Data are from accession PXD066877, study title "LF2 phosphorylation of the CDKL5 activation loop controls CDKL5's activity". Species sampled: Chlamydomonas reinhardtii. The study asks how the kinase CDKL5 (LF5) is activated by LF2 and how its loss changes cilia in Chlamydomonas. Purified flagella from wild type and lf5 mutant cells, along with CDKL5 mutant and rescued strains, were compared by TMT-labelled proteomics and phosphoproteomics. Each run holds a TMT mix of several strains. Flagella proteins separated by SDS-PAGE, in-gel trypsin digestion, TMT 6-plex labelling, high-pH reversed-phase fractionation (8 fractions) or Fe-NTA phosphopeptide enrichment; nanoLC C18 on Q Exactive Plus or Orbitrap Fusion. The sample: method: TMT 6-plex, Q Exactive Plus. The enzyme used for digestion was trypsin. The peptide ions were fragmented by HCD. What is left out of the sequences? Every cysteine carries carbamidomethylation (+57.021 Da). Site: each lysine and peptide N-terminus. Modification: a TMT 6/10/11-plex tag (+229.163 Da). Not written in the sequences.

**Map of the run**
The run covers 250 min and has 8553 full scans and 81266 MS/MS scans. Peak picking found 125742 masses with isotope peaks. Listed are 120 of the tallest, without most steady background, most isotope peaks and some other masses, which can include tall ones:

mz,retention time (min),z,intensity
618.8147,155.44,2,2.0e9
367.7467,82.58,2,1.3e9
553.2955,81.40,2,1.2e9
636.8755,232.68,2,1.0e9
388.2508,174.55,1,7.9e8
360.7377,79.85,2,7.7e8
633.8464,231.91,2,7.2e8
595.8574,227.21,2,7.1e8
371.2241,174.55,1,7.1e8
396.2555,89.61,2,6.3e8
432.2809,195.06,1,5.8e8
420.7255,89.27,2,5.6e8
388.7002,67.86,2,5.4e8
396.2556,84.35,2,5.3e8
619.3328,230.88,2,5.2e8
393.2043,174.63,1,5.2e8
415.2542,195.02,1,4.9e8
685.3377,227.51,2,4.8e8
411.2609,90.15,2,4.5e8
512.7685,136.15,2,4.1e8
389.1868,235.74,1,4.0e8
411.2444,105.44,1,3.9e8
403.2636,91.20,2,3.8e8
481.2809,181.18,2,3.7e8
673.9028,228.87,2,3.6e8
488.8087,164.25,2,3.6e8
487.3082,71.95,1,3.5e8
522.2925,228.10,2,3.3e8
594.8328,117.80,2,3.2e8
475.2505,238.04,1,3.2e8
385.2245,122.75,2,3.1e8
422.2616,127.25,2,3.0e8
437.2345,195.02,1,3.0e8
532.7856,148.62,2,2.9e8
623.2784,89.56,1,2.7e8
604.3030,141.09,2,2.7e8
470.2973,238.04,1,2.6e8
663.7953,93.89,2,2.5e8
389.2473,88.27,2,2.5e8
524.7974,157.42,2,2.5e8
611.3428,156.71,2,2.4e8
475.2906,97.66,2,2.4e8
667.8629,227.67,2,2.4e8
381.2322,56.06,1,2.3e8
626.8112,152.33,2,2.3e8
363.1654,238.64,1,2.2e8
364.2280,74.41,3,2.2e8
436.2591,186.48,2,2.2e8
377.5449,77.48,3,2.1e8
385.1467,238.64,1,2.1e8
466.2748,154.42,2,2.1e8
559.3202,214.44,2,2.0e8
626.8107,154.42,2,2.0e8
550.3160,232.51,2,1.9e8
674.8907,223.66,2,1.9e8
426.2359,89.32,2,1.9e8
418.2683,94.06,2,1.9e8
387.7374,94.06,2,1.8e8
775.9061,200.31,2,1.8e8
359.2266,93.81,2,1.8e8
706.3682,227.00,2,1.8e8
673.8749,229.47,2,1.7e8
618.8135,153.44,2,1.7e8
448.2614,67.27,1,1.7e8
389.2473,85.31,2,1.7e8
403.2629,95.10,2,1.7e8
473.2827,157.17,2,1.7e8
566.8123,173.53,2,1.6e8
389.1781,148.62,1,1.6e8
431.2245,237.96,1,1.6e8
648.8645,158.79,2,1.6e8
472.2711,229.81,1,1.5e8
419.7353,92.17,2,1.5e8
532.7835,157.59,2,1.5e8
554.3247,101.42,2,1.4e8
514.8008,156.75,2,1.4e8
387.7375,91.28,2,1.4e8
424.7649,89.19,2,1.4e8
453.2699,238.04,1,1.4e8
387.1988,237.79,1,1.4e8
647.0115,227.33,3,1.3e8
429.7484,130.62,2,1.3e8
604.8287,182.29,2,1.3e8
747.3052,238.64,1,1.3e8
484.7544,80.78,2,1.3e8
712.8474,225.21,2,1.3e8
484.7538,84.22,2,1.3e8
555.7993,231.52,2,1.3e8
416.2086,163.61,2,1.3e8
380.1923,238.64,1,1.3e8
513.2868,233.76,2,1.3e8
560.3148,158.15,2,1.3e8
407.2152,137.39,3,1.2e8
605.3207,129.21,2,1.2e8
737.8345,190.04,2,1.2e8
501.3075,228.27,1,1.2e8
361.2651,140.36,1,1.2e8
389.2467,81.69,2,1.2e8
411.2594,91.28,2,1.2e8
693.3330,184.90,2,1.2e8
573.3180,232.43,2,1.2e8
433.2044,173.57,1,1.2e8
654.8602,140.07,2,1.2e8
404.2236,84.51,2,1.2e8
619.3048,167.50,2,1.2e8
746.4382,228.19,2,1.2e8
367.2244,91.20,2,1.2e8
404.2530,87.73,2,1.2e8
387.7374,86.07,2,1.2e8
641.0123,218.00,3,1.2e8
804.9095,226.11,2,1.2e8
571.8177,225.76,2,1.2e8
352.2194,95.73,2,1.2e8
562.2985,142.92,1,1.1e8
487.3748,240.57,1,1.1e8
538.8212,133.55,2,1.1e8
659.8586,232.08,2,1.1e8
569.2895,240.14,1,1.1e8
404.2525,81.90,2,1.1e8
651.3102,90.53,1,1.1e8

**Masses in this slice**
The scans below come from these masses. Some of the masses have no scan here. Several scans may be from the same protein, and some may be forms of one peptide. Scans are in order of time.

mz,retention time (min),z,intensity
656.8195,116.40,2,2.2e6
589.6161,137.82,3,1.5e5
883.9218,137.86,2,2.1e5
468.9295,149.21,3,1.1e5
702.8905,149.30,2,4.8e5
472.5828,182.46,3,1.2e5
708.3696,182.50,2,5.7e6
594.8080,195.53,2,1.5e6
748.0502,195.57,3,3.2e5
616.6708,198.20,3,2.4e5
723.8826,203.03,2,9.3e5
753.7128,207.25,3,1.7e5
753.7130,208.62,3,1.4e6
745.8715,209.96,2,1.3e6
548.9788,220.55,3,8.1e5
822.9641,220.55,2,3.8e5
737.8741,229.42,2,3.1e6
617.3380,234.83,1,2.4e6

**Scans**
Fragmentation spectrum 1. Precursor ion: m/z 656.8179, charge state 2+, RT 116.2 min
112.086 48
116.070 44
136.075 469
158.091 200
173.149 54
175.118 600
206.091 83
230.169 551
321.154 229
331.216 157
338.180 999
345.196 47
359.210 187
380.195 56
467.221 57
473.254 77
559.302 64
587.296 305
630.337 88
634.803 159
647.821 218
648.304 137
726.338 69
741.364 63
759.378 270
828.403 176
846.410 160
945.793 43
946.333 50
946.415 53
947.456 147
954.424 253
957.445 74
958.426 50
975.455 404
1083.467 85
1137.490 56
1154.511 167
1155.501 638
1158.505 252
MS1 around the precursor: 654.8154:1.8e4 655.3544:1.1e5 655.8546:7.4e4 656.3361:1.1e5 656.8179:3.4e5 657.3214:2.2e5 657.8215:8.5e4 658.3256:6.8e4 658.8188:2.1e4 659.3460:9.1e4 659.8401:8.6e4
Likeliest peptide: ENNATSEYR (0.99)
Protein: Dynein axonemal light chain 1 (LC1, Q9XHH2)
Fragment ions:
112.086 48 Imm-R-NH3
116.070 44 ?
136.075 469 Imm-Y
158.091 200 y1-NH3
173.149 54 ?
175.118 600 y1
206.091 83 ?
230.169 551 tag ion
321.154 229 y2-NH3
331.216 157 a1
338.180 999 y2
345.196 47 ?
359.210 187 b1
380.195 56 ?
467.221 57 y3
473.254 77 b2
559.302 64 a3
587.296 305 b3
630.337 88 ?
634.803 159 ?
647.821 218 ?
648.304 137 prec-NH3++
726.338 69 y6
741.364 63 b5-H2O
759.378 270 b5
828.403 176 b6-H2O
846.410 160 b6
945.793 43 ?
946.333 50 ?
946.415 53 ?
947.456 147 a7
954.424 253 y8
957.445 74 b7-H2O
958.426 50 b7-NH3
975.455 404 b7
1083.467 85 ?
1137.490 56 ?
1154.511 167 ?
1155.501 638 ?
1158.505 252 ?

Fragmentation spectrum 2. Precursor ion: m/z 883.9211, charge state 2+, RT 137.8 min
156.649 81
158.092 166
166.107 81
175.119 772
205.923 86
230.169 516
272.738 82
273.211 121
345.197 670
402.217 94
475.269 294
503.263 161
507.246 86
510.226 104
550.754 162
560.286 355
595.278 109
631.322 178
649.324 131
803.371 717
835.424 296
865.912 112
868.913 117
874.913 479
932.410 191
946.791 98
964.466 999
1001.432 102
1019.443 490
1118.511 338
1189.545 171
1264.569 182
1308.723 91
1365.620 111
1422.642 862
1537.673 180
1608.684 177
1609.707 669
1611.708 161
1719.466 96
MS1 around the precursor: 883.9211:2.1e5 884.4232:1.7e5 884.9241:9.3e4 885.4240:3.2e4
Likeliest peptide: DGTGAGDESVAASSSAR (0.99)
Protein: Uncharacterized protein (CHLRE_09g400923v5, A0A2K3DF11)
Fragment ions:
156.649 81 ?
158.092 166 y1-NH3
166.107 81 ?
175.119 772 y1
205.923 86 ?
230.169 516 tag ion
272.738 82 ?
273.211 121 ?
345.197 670 b1
402.217 94 b2
475.269 294 a3
503.263 161 b3
507.246 86 y5
510.226 104 ?
550.754 162 ?
560.286 355 b4
595.278 109 y13-H2O++
631.322 178 b5
649.324 131 y7
803.371 717 b7
835.424 296 y9
865.912 112 ?
868.913 117 ?
874.913 479 prec-H2O++
932.410 191 b8
946.791 98 ?
964.466 999 y10
1001.432 102 b9-H2O
1019.443 490 b9
1118.511 338 b10
1189.545 171 b11
1264.569 182 y14
1308.723 91 ?
1365.620 111 y15
1422.642 862 y16
1537.673 180 ?
1608.684 177 ?
1609.707 669 ?
1611.708 161 ?
1719.466 96 ?

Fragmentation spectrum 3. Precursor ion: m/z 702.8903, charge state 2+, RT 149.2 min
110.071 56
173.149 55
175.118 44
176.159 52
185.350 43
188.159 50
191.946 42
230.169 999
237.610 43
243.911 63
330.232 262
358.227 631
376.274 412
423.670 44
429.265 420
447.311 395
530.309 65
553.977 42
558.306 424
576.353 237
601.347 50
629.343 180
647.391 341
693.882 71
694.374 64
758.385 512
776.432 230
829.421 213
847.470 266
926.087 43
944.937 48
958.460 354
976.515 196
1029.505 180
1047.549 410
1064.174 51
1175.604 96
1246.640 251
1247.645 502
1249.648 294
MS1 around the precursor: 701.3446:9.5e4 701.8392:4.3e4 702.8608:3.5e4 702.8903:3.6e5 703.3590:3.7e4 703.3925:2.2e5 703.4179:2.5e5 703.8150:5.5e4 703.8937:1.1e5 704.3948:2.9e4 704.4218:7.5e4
Likeliest peptide: QAEAEAEAK (0.99)
Protein: Uncharacterized protein (CHLRE_09g400923v5, A0A2K3DF11)
Fragment ions:
110.071 56 ?
173.149 55 ?
175.118 44 ?
176.159 52 ?
185.350 43 ?
188.159 50 ?
191.946 42 ?
230.169 999 tag ion
237.610 43 ?
243.911 63 ?
330.232 262 a1
358.227 631 b1
376.274 412 y1
423.670 44 ?
429.265 420 b2
447.311 395 y2
530.309 65 a3
553.977 42 ?
558.306 424 b3
576.353 237 y3
601.347 50 a4
629.343 180 b4
647.391 341 y4
693.882 71 prec-H2O++
694.374 64 prec-NH3++
758.385 512 b5
776.432 230 y5
829.421 213 b6
847.470 266 y6
926.087 43 ?
944.937 48 ?
958.460 354 b7
976.515 196 y7
1029.505 180 b8
1047.549 410 y8
1064.174 51 ?
1175.604 96 ?
1246.640 251 ?
1247.645 502 ?
1249.648 294 ?

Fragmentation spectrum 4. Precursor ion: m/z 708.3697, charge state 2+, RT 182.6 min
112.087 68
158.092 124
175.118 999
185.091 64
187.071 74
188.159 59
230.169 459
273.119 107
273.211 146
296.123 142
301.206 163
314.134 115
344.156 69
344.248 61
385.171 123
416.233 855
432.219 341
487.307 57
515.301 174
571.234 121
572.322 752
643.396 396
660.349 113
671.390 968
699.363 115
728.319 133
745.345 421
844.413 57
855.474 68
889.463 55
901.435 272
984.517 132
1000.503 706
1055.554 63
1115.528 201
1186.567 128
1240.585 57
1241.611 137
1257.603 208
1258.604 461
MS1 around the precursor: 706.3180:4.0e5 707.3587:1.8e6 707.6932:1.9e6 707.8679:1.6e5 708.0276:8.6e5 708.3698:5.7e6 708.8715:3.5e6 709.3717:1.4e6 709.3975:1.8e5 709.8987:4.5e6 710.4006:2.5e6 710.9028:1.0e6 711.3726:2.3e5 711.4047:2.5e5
Likeliest peptide: ADVGVPSEAADR (0.99)
Protein: Uncharacterized protein (CHLRE_09g400923v5, A0A2K3DF11)
Fragment ions:
112.087 68 Imm-R-NH3
158.092 124 y1-NH3
175.118 999 y1
185.091 64 int(PS)
187.071 74 int(AD)
188.159 59 ?
230.169 459 tag ion
273.119 107 y2-NH3
273.211 146 a1
296.123 142 int(PSE-H2O)
301.206 163 b1
314.134 115 int(PSE)
344.156 69 y3-NH3
344.248 61 ?
385.171 123 int(PSEA)
416.233 855 b2
432.219 341 y4
487.307 57 a3
515.301 174 b3
571.234 121 int(PSEAAD)
572.322 752 b4
643.396 396 a5
660.349 113 ?
671.390 968 b5
699.363 115 prec-H2O++
728.319 133 y7-NH3
745.345 421 y7
844.413 57 y8
855.474 68 b7
889.463 55 ?
901.435 272 y9
984.517 132 b8
1000.503 706 y10
1055.554 63 b9
1115.528 201 y11
1186.567 128 ?
1240.585 57 ?
1241.611 137 b11
1257.603 208 ?
1258.604 461 ?

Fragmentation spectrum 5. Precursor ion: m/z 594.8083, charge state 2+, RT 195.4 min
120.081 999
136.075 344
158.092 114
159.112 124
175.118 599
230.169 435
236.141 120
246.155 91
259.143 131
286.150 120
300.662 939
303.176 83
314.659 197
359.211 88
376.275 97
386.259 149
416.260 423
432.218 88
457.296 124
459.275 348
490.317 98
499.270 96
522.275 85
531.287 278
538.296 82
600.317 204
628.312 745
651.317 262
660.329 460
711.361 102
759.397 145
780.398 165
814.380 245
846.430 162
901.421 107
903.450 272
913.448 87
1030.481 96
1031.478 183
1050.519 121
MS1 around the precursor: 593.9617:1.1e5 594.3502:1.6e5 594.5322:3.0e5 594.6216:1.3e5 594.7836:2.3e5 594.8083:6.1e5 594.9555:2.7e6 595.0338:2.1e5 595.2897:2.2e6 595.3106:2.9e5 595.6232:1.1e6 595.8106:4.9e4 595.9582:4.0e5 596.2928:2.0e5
Likeliest peptide: YEEYVTR (0.98)
Protein: Uncharacterized protein (CHLRE_09g417200v5, A8J538)
Fragment ions:
120.081 999 ?
136.075 344 Imm-Y
158.092 114 y1-NH3
159.112 124 ?
175.118 599 y1
230.169 435 tag ion
236.141 120 ?
246.155 91 ?
259.143 131 y2-NH3
286.150 120 ?
300.662 939 ?
303.176 83 ?
314.659 197 ?
359.211 88 ?
376.275 97 ?
386.259 149 ?
416.260 423 ?
432.218 88 ?
457.296 124 ?
459.275 348 ?
490.317 98 ?
499.270 96 ?
522.275 85 b2
531.287 278 ?
538.296 82 y4
600.317 204 ?
628.312 745 ?
651.317 262 b3
660.329 460 ?
711.361 102 ?
759.397 145 ?
780.398 165 ?
814.380 245 b4
846.430 162 ?
901.421 107 ?
903.450 272 ?
913.448 87 b5
1030.481 96 ?
1031.478 183 ?
1050.519 121 ?

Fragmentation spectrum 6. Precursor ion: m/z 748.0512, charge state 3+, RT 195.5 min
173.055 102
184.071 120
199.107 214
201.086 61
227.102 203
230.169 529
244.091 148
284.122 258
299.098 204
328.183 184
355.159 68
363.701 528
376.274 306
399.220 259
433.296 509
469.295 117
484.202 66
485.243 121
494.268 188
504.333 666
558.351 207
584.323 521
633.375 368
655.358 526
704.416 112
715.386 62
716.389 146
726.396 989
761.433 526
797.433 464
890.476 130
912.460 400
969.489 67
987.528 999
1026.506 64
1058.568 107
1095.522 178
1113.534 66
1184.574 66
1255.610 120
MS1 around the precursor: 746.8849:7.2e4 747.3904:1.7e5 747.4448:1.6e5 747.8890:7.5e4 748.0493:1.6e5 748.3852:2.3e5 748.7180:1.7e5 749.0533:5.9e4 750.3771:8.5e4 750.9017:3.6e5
Likeliest peptide: PAADAAADGGSAAPEGAEAGK (0.99)
Protein: Uncharacterized protein (CHLRE_09g400923v5, A0A2K3DF11)
Fragment ions:
173.055 102 int(DG)
184.071 120 ?
199.107 214 int(PE-CO)
201.086 61 int(AE)
227.102 203 int(PE)
230.169 529 tag ion
244.091 148 int(ADG)
284.122 258 int(PEG)
299.098 204 ?
328.183 184 ?
355.159 68 int(APEG)
363.701 528 ?
376.274 306 y1
399.220 259 ?
433.296 509 y2
469.295 117 b3
484.202 66 int(PEGAE)
485.243 121 ?
494.268 188 y8++
504.333 666 y3
558.351 207 ?
584.323 521 b4
633.375 368 y4
655.358 526 b5
704.416 112 y5
715.386 62 ?
716.389 146 ?
726.396 989 b6
761.433 526 y6
797.433 464 b7
890.476 130 y7
912.460 400 b8
969.489 67 b9
987.528 999 y8
1026.506 64 b10
1058.568 107 y9
1095.522 178 b11-H2O
1113.534 66 b11
1184.574 66 b12
1255.610 120 b13

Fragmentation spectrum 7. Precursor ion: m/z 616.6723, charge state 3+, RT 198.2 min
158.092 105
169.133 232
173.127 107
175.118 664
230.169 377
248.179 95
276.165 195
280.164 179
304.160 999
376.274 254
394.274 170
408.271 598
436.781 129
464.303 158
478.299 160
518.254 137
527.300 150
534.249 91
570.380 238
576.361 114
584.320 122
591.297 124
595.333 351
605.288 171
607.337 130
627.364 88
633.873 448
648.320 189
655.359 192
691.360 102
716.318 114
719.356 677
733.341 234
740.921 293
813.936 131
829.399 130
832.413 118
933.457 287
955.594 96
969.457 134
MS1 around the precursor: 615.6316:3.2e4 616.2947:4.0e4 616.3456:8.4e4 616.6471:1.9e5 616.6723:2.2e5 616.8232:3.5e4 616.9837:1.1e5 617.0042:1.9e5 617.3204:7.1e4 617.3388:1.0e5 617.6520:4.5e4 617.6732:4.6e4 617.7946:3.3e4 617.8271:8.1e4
Likeliest peptide: KLDGM[Oxidation]PVDVDER (0.98)
Protein: Dynein axonemal light chain 1 (LC1, Q9XHH2)
Fragment ions:
158.092 105 y1-NH3
169.133 232 ?
173.127 107 ?
175.118 664 y1
230.169 377 tag ion
248.179 95 ?
276.165 195 ?
280.164 179 ?
304.160 999 y2
376.274 254 ?
394.274 170 ?
408.271 598 b3++
436.781 129 b4++
464.303 158 ?
478.299 160 ?
518.254 137 y4
527.300 150 ?
534.249 91 ?
570.380 238 ?
576.361 114 ?
584.320 122 ?
591.297 124 ?
595.333 351 prec-CH4SO+++
605.288 171 ?
607.337 130 ?
627.364 88 ?
633.873 448 ?
648.320 189 ?
655.359 192 ?
691.360 102 ?
716.318 114 ?
719.356 677 ?
733.341 234 ?
740.921 293 ?
813.936 131 ?
829.399 130 y7
832.413 118 ?
933.457 287 ?
955.594 96 b5-CH4SO
969.457 134 y9-CH4SO

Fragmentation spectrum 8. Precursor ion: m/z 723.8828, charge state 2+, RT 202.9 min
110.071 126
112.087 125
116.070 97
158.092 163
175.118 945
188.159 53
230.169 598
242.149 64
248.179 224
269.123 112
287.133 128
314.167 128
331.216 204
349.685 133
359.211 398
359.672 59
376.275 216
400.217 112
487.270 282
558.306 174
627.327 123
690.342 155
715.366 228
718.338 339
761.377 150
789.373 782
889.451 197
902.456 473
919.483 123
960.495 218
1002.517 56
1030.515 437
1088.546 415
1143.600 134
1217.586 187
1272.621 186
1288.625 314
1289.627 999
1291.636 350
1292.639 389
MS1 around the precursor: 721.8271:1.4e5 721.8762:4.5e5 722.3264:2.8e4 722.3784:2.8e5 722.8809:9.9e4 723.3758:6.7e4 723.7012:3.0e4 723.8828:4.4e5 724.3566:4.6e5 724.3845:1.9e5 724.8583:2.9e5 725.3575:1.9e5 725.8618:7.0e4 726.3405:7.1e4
Likeliest peptide: EQACALQLER (0.99)
Protein: Uncharacterized protein (CHLRE_09g400923v5, A0A2K3DF11)
Fragment ions:
110.071 126 ?
112.087 125 Imm-R-NH3
116.070 97 ?
158.092 163 y1-NH3
175.118 945 y1
188.159 53 ?
230.169 598 tag ion
242.149 64 int(LQ)
248.179 224 ?
269.123 112 ?
287.133 128 y2-NH3
314.167 128 ?
331.216 204 a1
349.685 133 ?
359.211 398 b1
359.672 59 ?
376.275 216 ?
400.217 112 y3-NH3
487.270 282 b2
558.306 174 b3
627.327 123 ?
690.342 155 a4
715.366 228 prec-NH3++
718.338 339 b4
761.377 150 a5
789.373 782 b5
889.451 197 y7
902.456 473 b6
919.483 123 ?
960.495 218 y8
1002.517 56 a7
1030.515 437 b7
1088.546 415 y9
1143.600 134 b8
1217.586 187 ?
1272.621 186 ?
1288.625 314 ?
1289.627 999 ?
1291.636 350 ?
1292.639 389 ?

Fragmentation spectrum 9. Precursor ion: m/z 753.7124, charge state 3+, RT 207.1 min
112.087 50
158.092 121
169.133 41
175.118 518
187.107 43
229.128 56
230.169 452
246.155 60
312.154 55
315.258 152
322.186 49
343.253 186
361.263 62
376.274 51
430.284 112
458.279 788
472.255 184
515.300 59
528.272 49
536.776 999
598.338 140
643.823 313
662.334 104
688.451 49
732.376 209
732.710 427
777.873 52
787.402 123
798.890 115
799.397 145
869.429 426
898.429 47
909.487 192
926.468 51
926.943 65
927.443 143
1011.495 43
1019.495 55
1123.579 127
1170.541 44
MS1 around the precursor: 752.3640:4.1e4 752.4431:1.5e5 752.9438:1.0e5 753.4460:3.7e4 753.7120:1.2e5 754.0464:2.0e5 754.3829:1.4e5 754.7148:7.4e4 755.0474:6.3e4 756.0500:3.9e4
Likeliest peptide: LDGM[Oxidation]PVDVDEREQANVAR (0.99)
Protein: Dynein axonemal light chain 1 (LC1, Q9XHH2)
Fragment ions:
112.087 50 Imm-R-NH3
158.092 121 y1-NH3
169.133 41 ?
175.118 518 y1
187.107 43 ?
229.128 56 y2-NH3
230.169 452 tag ion
246.155 60 y2
312.154 55 int(PVD)
315.258 152 a1
322.186 49 ?
343.253 186 b1
361.263 62 ?
376.274 51 ?
430.284 112 a2
458.279 788 b2
472.255 184 y8++
515.300 59 b3
528.272 49 ?
536.776 999 y9++
598.338 140 b4-CH4SO
643.823 313 y11++
662.334 104 b4
688.451 49 ?
732.376 209 prec-CH4SO+++
732.710 427 prec-CH4SO+++ isotope
777.873 52 ?
787.402 123 y7
798.890 115 ?
799.397 145 y14++
869.429 426 ?
898.429 47 ?
909.487 192 b7-CH4SO
926.468 51 y8-NH3
926.943 65 ?
927.443 143 ?
1011.495 43 ?
1019.495 55 ?
1123.579 127 b9-CH4SO
1170.541 44 y10-NH3

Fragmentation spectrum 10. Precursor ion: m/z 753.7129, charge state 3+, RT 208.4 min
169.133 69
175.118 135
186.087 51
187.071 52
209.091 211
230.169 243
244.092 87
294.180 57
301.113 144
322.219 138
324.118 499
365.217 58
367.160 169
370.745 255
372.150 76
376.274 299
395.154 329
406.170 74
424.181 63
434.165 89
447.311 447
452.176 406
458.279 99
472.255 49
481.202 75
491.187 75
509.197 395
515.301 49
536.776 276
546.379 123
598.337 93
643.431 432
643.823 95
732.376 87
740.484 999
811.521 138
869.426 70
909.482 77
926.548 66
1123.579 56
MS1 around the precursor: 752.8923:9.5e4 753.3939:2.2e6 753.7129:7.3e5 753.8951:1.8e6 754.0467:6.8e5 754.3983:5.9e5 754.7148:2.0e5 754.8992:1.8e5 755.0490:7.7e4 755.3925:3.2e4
The same precursor as scan 9. Recurring here: scan 9's b2, b3, y1, y8++, y9++ and y11++.
Likeliest peptide: LDGM[Oxidation]PVDVDEREQANVAR (0.90)
Protein: Dynein axonemal light chain 1 (LC1, Q9XHH2)
Fragment ions:
169.133 69 ?
175.118 135 y1
186.087 51 ?
187.071 52 ?
209.091 211 ?
230.169 243 tag ion
244.092 87 ?
294.180 57 ?
301.113 144 ?
322.219 138 ?
324.118 499 ?
365.217 58 ?
367.160 169 ?
370.745 255 ?
372.150 76 ?
376.274 299 ?
395.154 329 ?
406.170 74 ?
424.181 63 ?
434.165 89 ?
447.311 447 ?
452.176 406 ?
458.279 99 b2
472.255 49 y8++
481.202 75 ?
491.187 75 ?
509.197 395 ?
515.301 49 b3
536.776 276 y9++
546.379 123 ?
598.337 93 b4-CH4SO
643.431 432 ?
643.823 95 y11++
732.376 87 prec-CH4SO+++
740.484 999 ?
811.521 138 ?
869.426 70 ?
909.482 77 b7-CH4SO
926.548 66 ?
1123.579 56 b9-CH4SO

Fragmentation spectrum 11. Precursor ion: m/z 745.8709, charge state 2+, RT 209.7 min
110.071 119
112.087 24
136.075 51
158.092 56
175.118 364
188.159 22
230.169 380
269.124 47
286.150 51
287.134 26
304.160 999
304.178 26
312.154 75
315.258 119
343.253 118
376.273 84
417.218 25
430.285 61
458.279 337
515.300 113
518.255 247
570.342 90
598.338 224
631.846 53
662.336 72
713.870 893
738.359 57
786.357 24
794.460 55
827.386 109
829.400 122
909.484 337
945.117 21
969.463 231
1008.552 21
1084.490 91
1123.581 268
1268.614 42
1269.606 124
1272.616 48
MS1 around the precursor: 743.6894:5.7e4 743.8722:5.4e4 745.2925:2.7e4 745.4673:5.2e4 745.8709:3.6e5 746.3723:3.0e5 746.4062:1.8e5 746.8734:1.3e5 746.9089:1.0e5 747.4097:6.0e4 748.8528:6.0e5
Against scan 7, the neutral mass is about 357.27 Da lighter. Shared peaks include that scan's y1, y2, y4 and y7.
Likeliest peptide: LDGM[Oxidation]PVDVDER (0.99)
Protein: Dynein axonemal light chain 1 (LC1, Q9XHH2)
Fragment ions:
110.071 119 ?
112.087 24 Imm-R-NH3
136.075 51 ?
158.092 56 y1-NH3
175.118 364 y1
188.159 22 ?
230.169 380 tag ion
269.124 47 ?
286.150 51 y2-H2O
287.134 26 y2-NH3
304.160 999 y2
304.178 26 ?
312.154 75 int(PVD)
315.258 119 a1
343.253 118 b1
376.273 84 ?
417.218 25 ?
430.285 61 a2
458.279 337 b2
515.300 113 b3
518.255 247 y4
570.342 90 ?
598.338 224 b4-CH4SO
631.846 53 ?
662.336 72 b4
713.870 893 prec-CH4SO++
738.359 57 ?
786.357 24 ?
794.460 55 b6-CH4SO
827.386 109 ?
829.400 122 y7
909.484 337 b7-CH4SO
945.117 21 ?
969.463 231 y9-CH4SO
1008.552 21 b8-CH4SO
1084.490 91 y10-CH4SO
1123.581 268 b9-CH4SO
1268.614 42 ?
1269.606 124 ?
1272.616 48 ?

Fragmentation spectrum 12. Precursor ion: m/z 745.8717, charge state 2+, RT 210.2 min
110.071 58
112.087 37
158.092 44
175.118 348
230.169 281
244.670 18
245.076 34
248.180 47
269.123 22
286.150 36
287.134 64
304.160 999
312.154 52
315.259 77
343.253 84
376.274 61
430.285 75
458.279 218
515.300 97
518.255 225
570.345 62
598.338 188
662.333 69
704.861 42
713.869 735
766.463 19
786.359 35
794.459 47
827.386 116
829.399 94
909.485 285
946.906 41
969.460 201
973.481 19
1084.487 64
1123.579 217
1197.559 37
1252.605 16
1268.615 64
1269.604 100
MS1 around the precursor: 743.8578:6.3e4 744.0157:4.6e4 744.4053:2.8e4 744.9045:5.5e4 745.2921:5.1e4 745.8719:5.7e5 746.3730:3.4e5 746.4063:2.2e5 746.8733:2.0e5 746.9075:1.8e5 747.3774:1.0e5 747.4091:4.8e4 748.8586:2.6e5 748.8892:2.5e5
The same precursor as scan 11. Recurring here: scan 11's b1, b2, b3, b4, y1, y2, y4 and y7.
Likeliest peptide: LDGM[Oxidation]PVDVDER (0.99)
Protein: Dynein axonemal light chain 1 (LC1, Q9XHH2)
Fragment ions:
110.071 58 ?
112.087 37 Imm-R-NH3
158.092 44 y1-NH3
175.118 348 y1
230.169 281 tag ion
244.670 18 ?
245.076 34 int(DE)
248.180 47 ?
269.123 22 ?
286.150 36 y2-H2O
287.134 64 y2-NH3
304.160 999 y2
312.154 52 int(PVD)
315.259 77 a1
343.253 84 b1
376.274 61 ?
430.285 75 a2
458.279 218 b2
515.300 97 b3
518.255 225 y4
570.345 62 ?
598.338 188 b4-CH4SO
662.333 69 b4
704.861 42 ?
713.869 735 prec-CH4SO++
766.463 19 ?
786.359 35 ?
794.459 47 b6-CH4SO
827.386 116 ?
829.399 94 y7
909.485 285 b7-CH4SO
946.906 41 ?
969.460 201 y9-CH4SO
973.481 19 b7
1084.487 64 y10-CH4SO
1123.579 217 b9-CH4SO
1197.559 37 ?
1252.605 16 ?
1268.615 64 ?
1269.604 100 ?

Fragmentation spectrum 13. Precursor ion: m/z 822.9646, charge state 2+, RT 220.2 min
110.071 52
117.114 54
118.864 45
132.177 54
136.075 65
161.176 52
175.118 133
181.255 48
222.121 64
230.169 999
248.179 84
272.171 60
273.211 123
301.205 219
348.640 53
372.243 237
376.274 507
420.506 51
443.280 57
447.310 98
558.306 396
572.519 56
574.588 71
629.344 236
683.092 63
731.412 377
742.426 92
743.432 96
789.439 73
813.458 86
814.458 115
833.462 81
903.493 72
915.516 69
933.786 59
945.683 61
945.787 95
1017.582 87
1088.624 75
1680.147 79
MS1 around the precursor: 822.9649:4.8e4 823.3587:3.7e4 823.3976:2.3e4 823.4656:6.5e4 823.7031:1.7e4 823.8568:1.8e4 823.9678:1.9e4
Likeliest peptide: AAADALATPEEK (0.99)
Protein: Uncharacterized protein (CHLRE_09g400923v5, A0A2K3DF11)
Fragment ions:
110.071 52 ?
117.114 54 ?
118.864 45 ?
132.177 54 ?
136.075 65 ?
161.176 52 ?
175.118 133 ?
181.255 48 ?
222.121 64 ?
230.169 999 tag ion
248.179 84 ?
272.171 60 ?
273.211 123 a1
301.205 219 b1
348.640 53 ?
372.243 237 b2
376.274 507 y1
420.506 51 ?
443.280 57 b3
447.310 98 ?
558.306 396 b4
572.519 56 ?
574.588 71 ?
629.344 236 b5
683.092 63 ?
731.412 377 y4
742.426 92 b6
743.432 96 ?
789.439 73 ?
813.458 86 b7
814.458 115 ?
833.462 81 ?
903.493 72 y6
915.516 69 ?
933.786 59 ?
945.683 61 ?
945.787 95 ?
1017.582 87 ?
1088.624 75 ?
1680.147 79 ?

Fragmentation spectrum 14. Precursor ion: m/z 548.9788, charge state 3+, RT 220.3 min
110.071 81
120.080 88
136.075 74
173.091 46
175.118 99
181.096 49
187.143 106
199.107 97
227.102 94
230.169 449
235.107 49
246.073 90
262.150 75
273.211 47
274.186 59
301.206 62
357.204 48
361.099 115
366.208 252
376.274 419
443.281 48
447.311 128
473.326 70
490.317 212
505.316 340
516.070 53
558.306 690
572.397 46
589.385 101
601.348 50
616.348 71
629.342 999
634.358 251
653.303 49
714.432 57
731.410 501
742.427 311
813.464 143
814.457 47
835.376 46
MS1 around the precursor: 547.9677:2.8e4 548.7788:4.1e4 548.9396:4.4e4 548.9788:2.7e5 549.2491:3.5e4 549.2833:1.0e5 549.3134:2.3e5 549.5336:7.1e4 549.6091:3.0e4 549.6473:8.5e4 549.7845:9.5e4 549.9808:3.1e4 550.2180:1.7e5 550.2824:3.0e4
The same neutral mass as scan 13, at another charge and at about the same time. Shared peaks include that scan's b1, b3, b4, b5, b6, b7, y1 and y4.
Likeliest peptide: AAADALATPEEK (0.99)
Protein: Uncharacterized protein (CHLRE_09g400923v5, A0A2K3DF11)
Fragment ions:
110.071 81 ?
120.080 88 ?
136.075 74 ?
173.091 46 int(AT)
175.118 99 ?
181.096 49 int(TP-H2O)
187.143 106 ?
199.107 97 int(TP)
227.102 94 int(PE)
230.169 449 tag ion
235.107 49 ?
246.073 90 ?
262.150 75 ?
273.211 47 a1
274.186 59 ?
301.206 62 b1
357.204 48 y4-H2O++
361.099 115 ?
366.208 252 y4++
376.274 419 y1
443.281 48 b3
447.311 128 ?
473.326 70 ?
490.317 212 ?
505.316 340 y2
516.070 53 ?
558.306 690 b4
572.397 46 ?
589.385 101 ?
601.348 50 a5
616.348 71 y3-H2O
629.342 999 b5
634.358 251 y3
653.303 49 ?
714.432 57 a6
731.410 501 y4
742.427 311 b6
813.464 143 b7
814.457 47 ?
835.376 46 ?

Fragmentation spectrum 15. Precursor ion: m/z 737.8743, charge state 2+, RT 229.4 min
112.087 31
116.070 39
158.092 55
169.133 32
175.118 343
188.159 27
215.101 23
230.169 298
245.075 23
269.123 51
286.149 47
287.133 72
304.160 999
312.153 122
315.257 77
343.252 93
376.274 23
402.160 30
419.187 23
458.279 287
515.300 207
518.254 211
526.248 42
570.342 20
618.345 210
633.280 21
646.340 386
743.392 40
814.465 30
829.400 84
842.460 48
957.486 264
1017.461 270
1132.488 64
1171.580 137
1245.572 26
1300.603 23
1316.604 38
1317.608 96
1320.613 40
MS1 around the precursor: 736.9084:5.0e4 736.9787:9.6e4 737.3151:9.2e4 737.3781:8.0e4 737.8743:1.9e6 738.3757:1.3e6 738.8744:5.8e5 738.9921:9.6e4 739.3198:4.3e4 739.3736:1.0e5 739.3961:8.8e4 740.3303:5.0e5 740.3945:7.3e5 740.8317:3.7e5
Against scan 11, the neutral mass is about 15.99 Da lighter. Recurring here: scan 11's b1, b2, b3, y1, y2, y4 and y7. Moved by the same mass: scan 11's b4 to 646.340.
Likeliest peptide: LDGMPVDVDER (0.99)
Protein: Dynein axonemal light chain 1 (LC1, Q9XHH2)
Fragment ions:
112.087 31 Imm-R-NH3
116.070 39 ?
158.092 55 y1-NH3
169.133 32 ?
175.118 343 y1
188.159 27 ?
215.101 23 int(VD)
230.169 298 tag ion
245.075 23 int(DE)
269.123 51 ?
286.149 47 y2-H2O
287.133 72 y2-NH3
304.160 999 y2
312.153 122 int(PVD)
315.257 77 a1
343.252 93 b1
376.274 23 ?
402.160 30 y3-NH3
419.187 23 y3
458.279 287 b2
515.300 207 b3
518.254 211 y4
526.248 42 int(PVDVD)
570.342 20 ?
618.345 210 a4
633.280 21 y5
646.340 386 b4
743.392 40 b5
814.465 30 a6
829.400 84 y7
842.460 48 b6
957.486 264 b7
1017.461 270 y9
1132.488 64 y10
1171.580 137 b9
1245.572 26 ?
1300.603 23 ?
1316.604 38 ?
1317.608 96 ?
1320.613 40 ?

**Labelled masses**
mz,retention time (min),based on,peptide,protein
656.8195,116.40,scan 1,ENNATSEYR,LC1
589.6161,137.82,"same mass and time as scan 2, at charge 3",DGTGAGDESVAASSSAR,Uncharacterized protein (A0A2K3DF11)
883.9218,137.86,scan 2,DGTGAGDESVAASSSAR,Uncharacterized protein (A0A2K3DF11)
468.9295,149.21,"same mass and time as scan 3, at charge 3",QAEAEAEAK,Uncharacterized protein (A0A2K3DF11)
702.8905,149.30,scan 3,QAEAEAEAK,Uncharacterized protein (A0A2K3DF11)
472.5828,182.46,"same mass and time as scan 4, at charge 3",ADVGVPSEAADR,Uncharacterized protein (A0A2K3DF11)
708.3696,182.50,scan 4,ADVGVPSEAADR,Uncharacterized protein (A0A2K3DF11)
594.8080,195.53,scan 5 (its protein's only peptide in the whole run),YEEYVTR,Uncharacterized protein (A8J538) (rests on one peptide)
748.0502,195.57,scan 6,PAADAAADGGSAAPEGAEAGK,Uncharacterized protein (A0A2K3DF11)
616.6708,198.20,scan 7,KLDGM[Oxidation]PVDVDER,LC1
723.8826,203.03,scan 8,EQACALQLER,Uncharacterized protein (A0A2K3DF11)
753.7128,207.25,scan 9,LDGM[Oxidation]PVDVDEREQANVAR,LC1
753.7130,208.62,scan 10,LDGM[Oxidation]PVDVDEREQANVAR,LC1
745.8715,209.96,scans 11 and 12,LDGM[Oxidation]PVDVDER,LC1
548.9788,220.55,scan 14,AAADALATPEEK,Uncharacterized protein (A0A2K3DF11)
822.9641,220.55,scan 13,AAADALATPEEK,Uncharacterized protein (A0A2K3DF11)
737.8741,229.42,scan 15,LDGMPVDVDER,LC1
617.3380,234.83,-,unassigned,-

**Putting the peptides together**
- Scans 1, 7, 9, 10, 11, 12 and 15: 4 peptides of Dynein axonemal light chain 1 (LC1, Q9XHH2). These scans cover residues 158-166 and 178-196 of its 198 residues.
- Scans 2, 3, 4, 6, 8, 13 and 14: 6 peptides of Uncharacterized protein (CHLRE_09g400923v5, A0A2K3DF11). These scans cover residues 88-99, 111-119, 219-230, 243-263, 567-583 and 855-864 of its 1039 residues.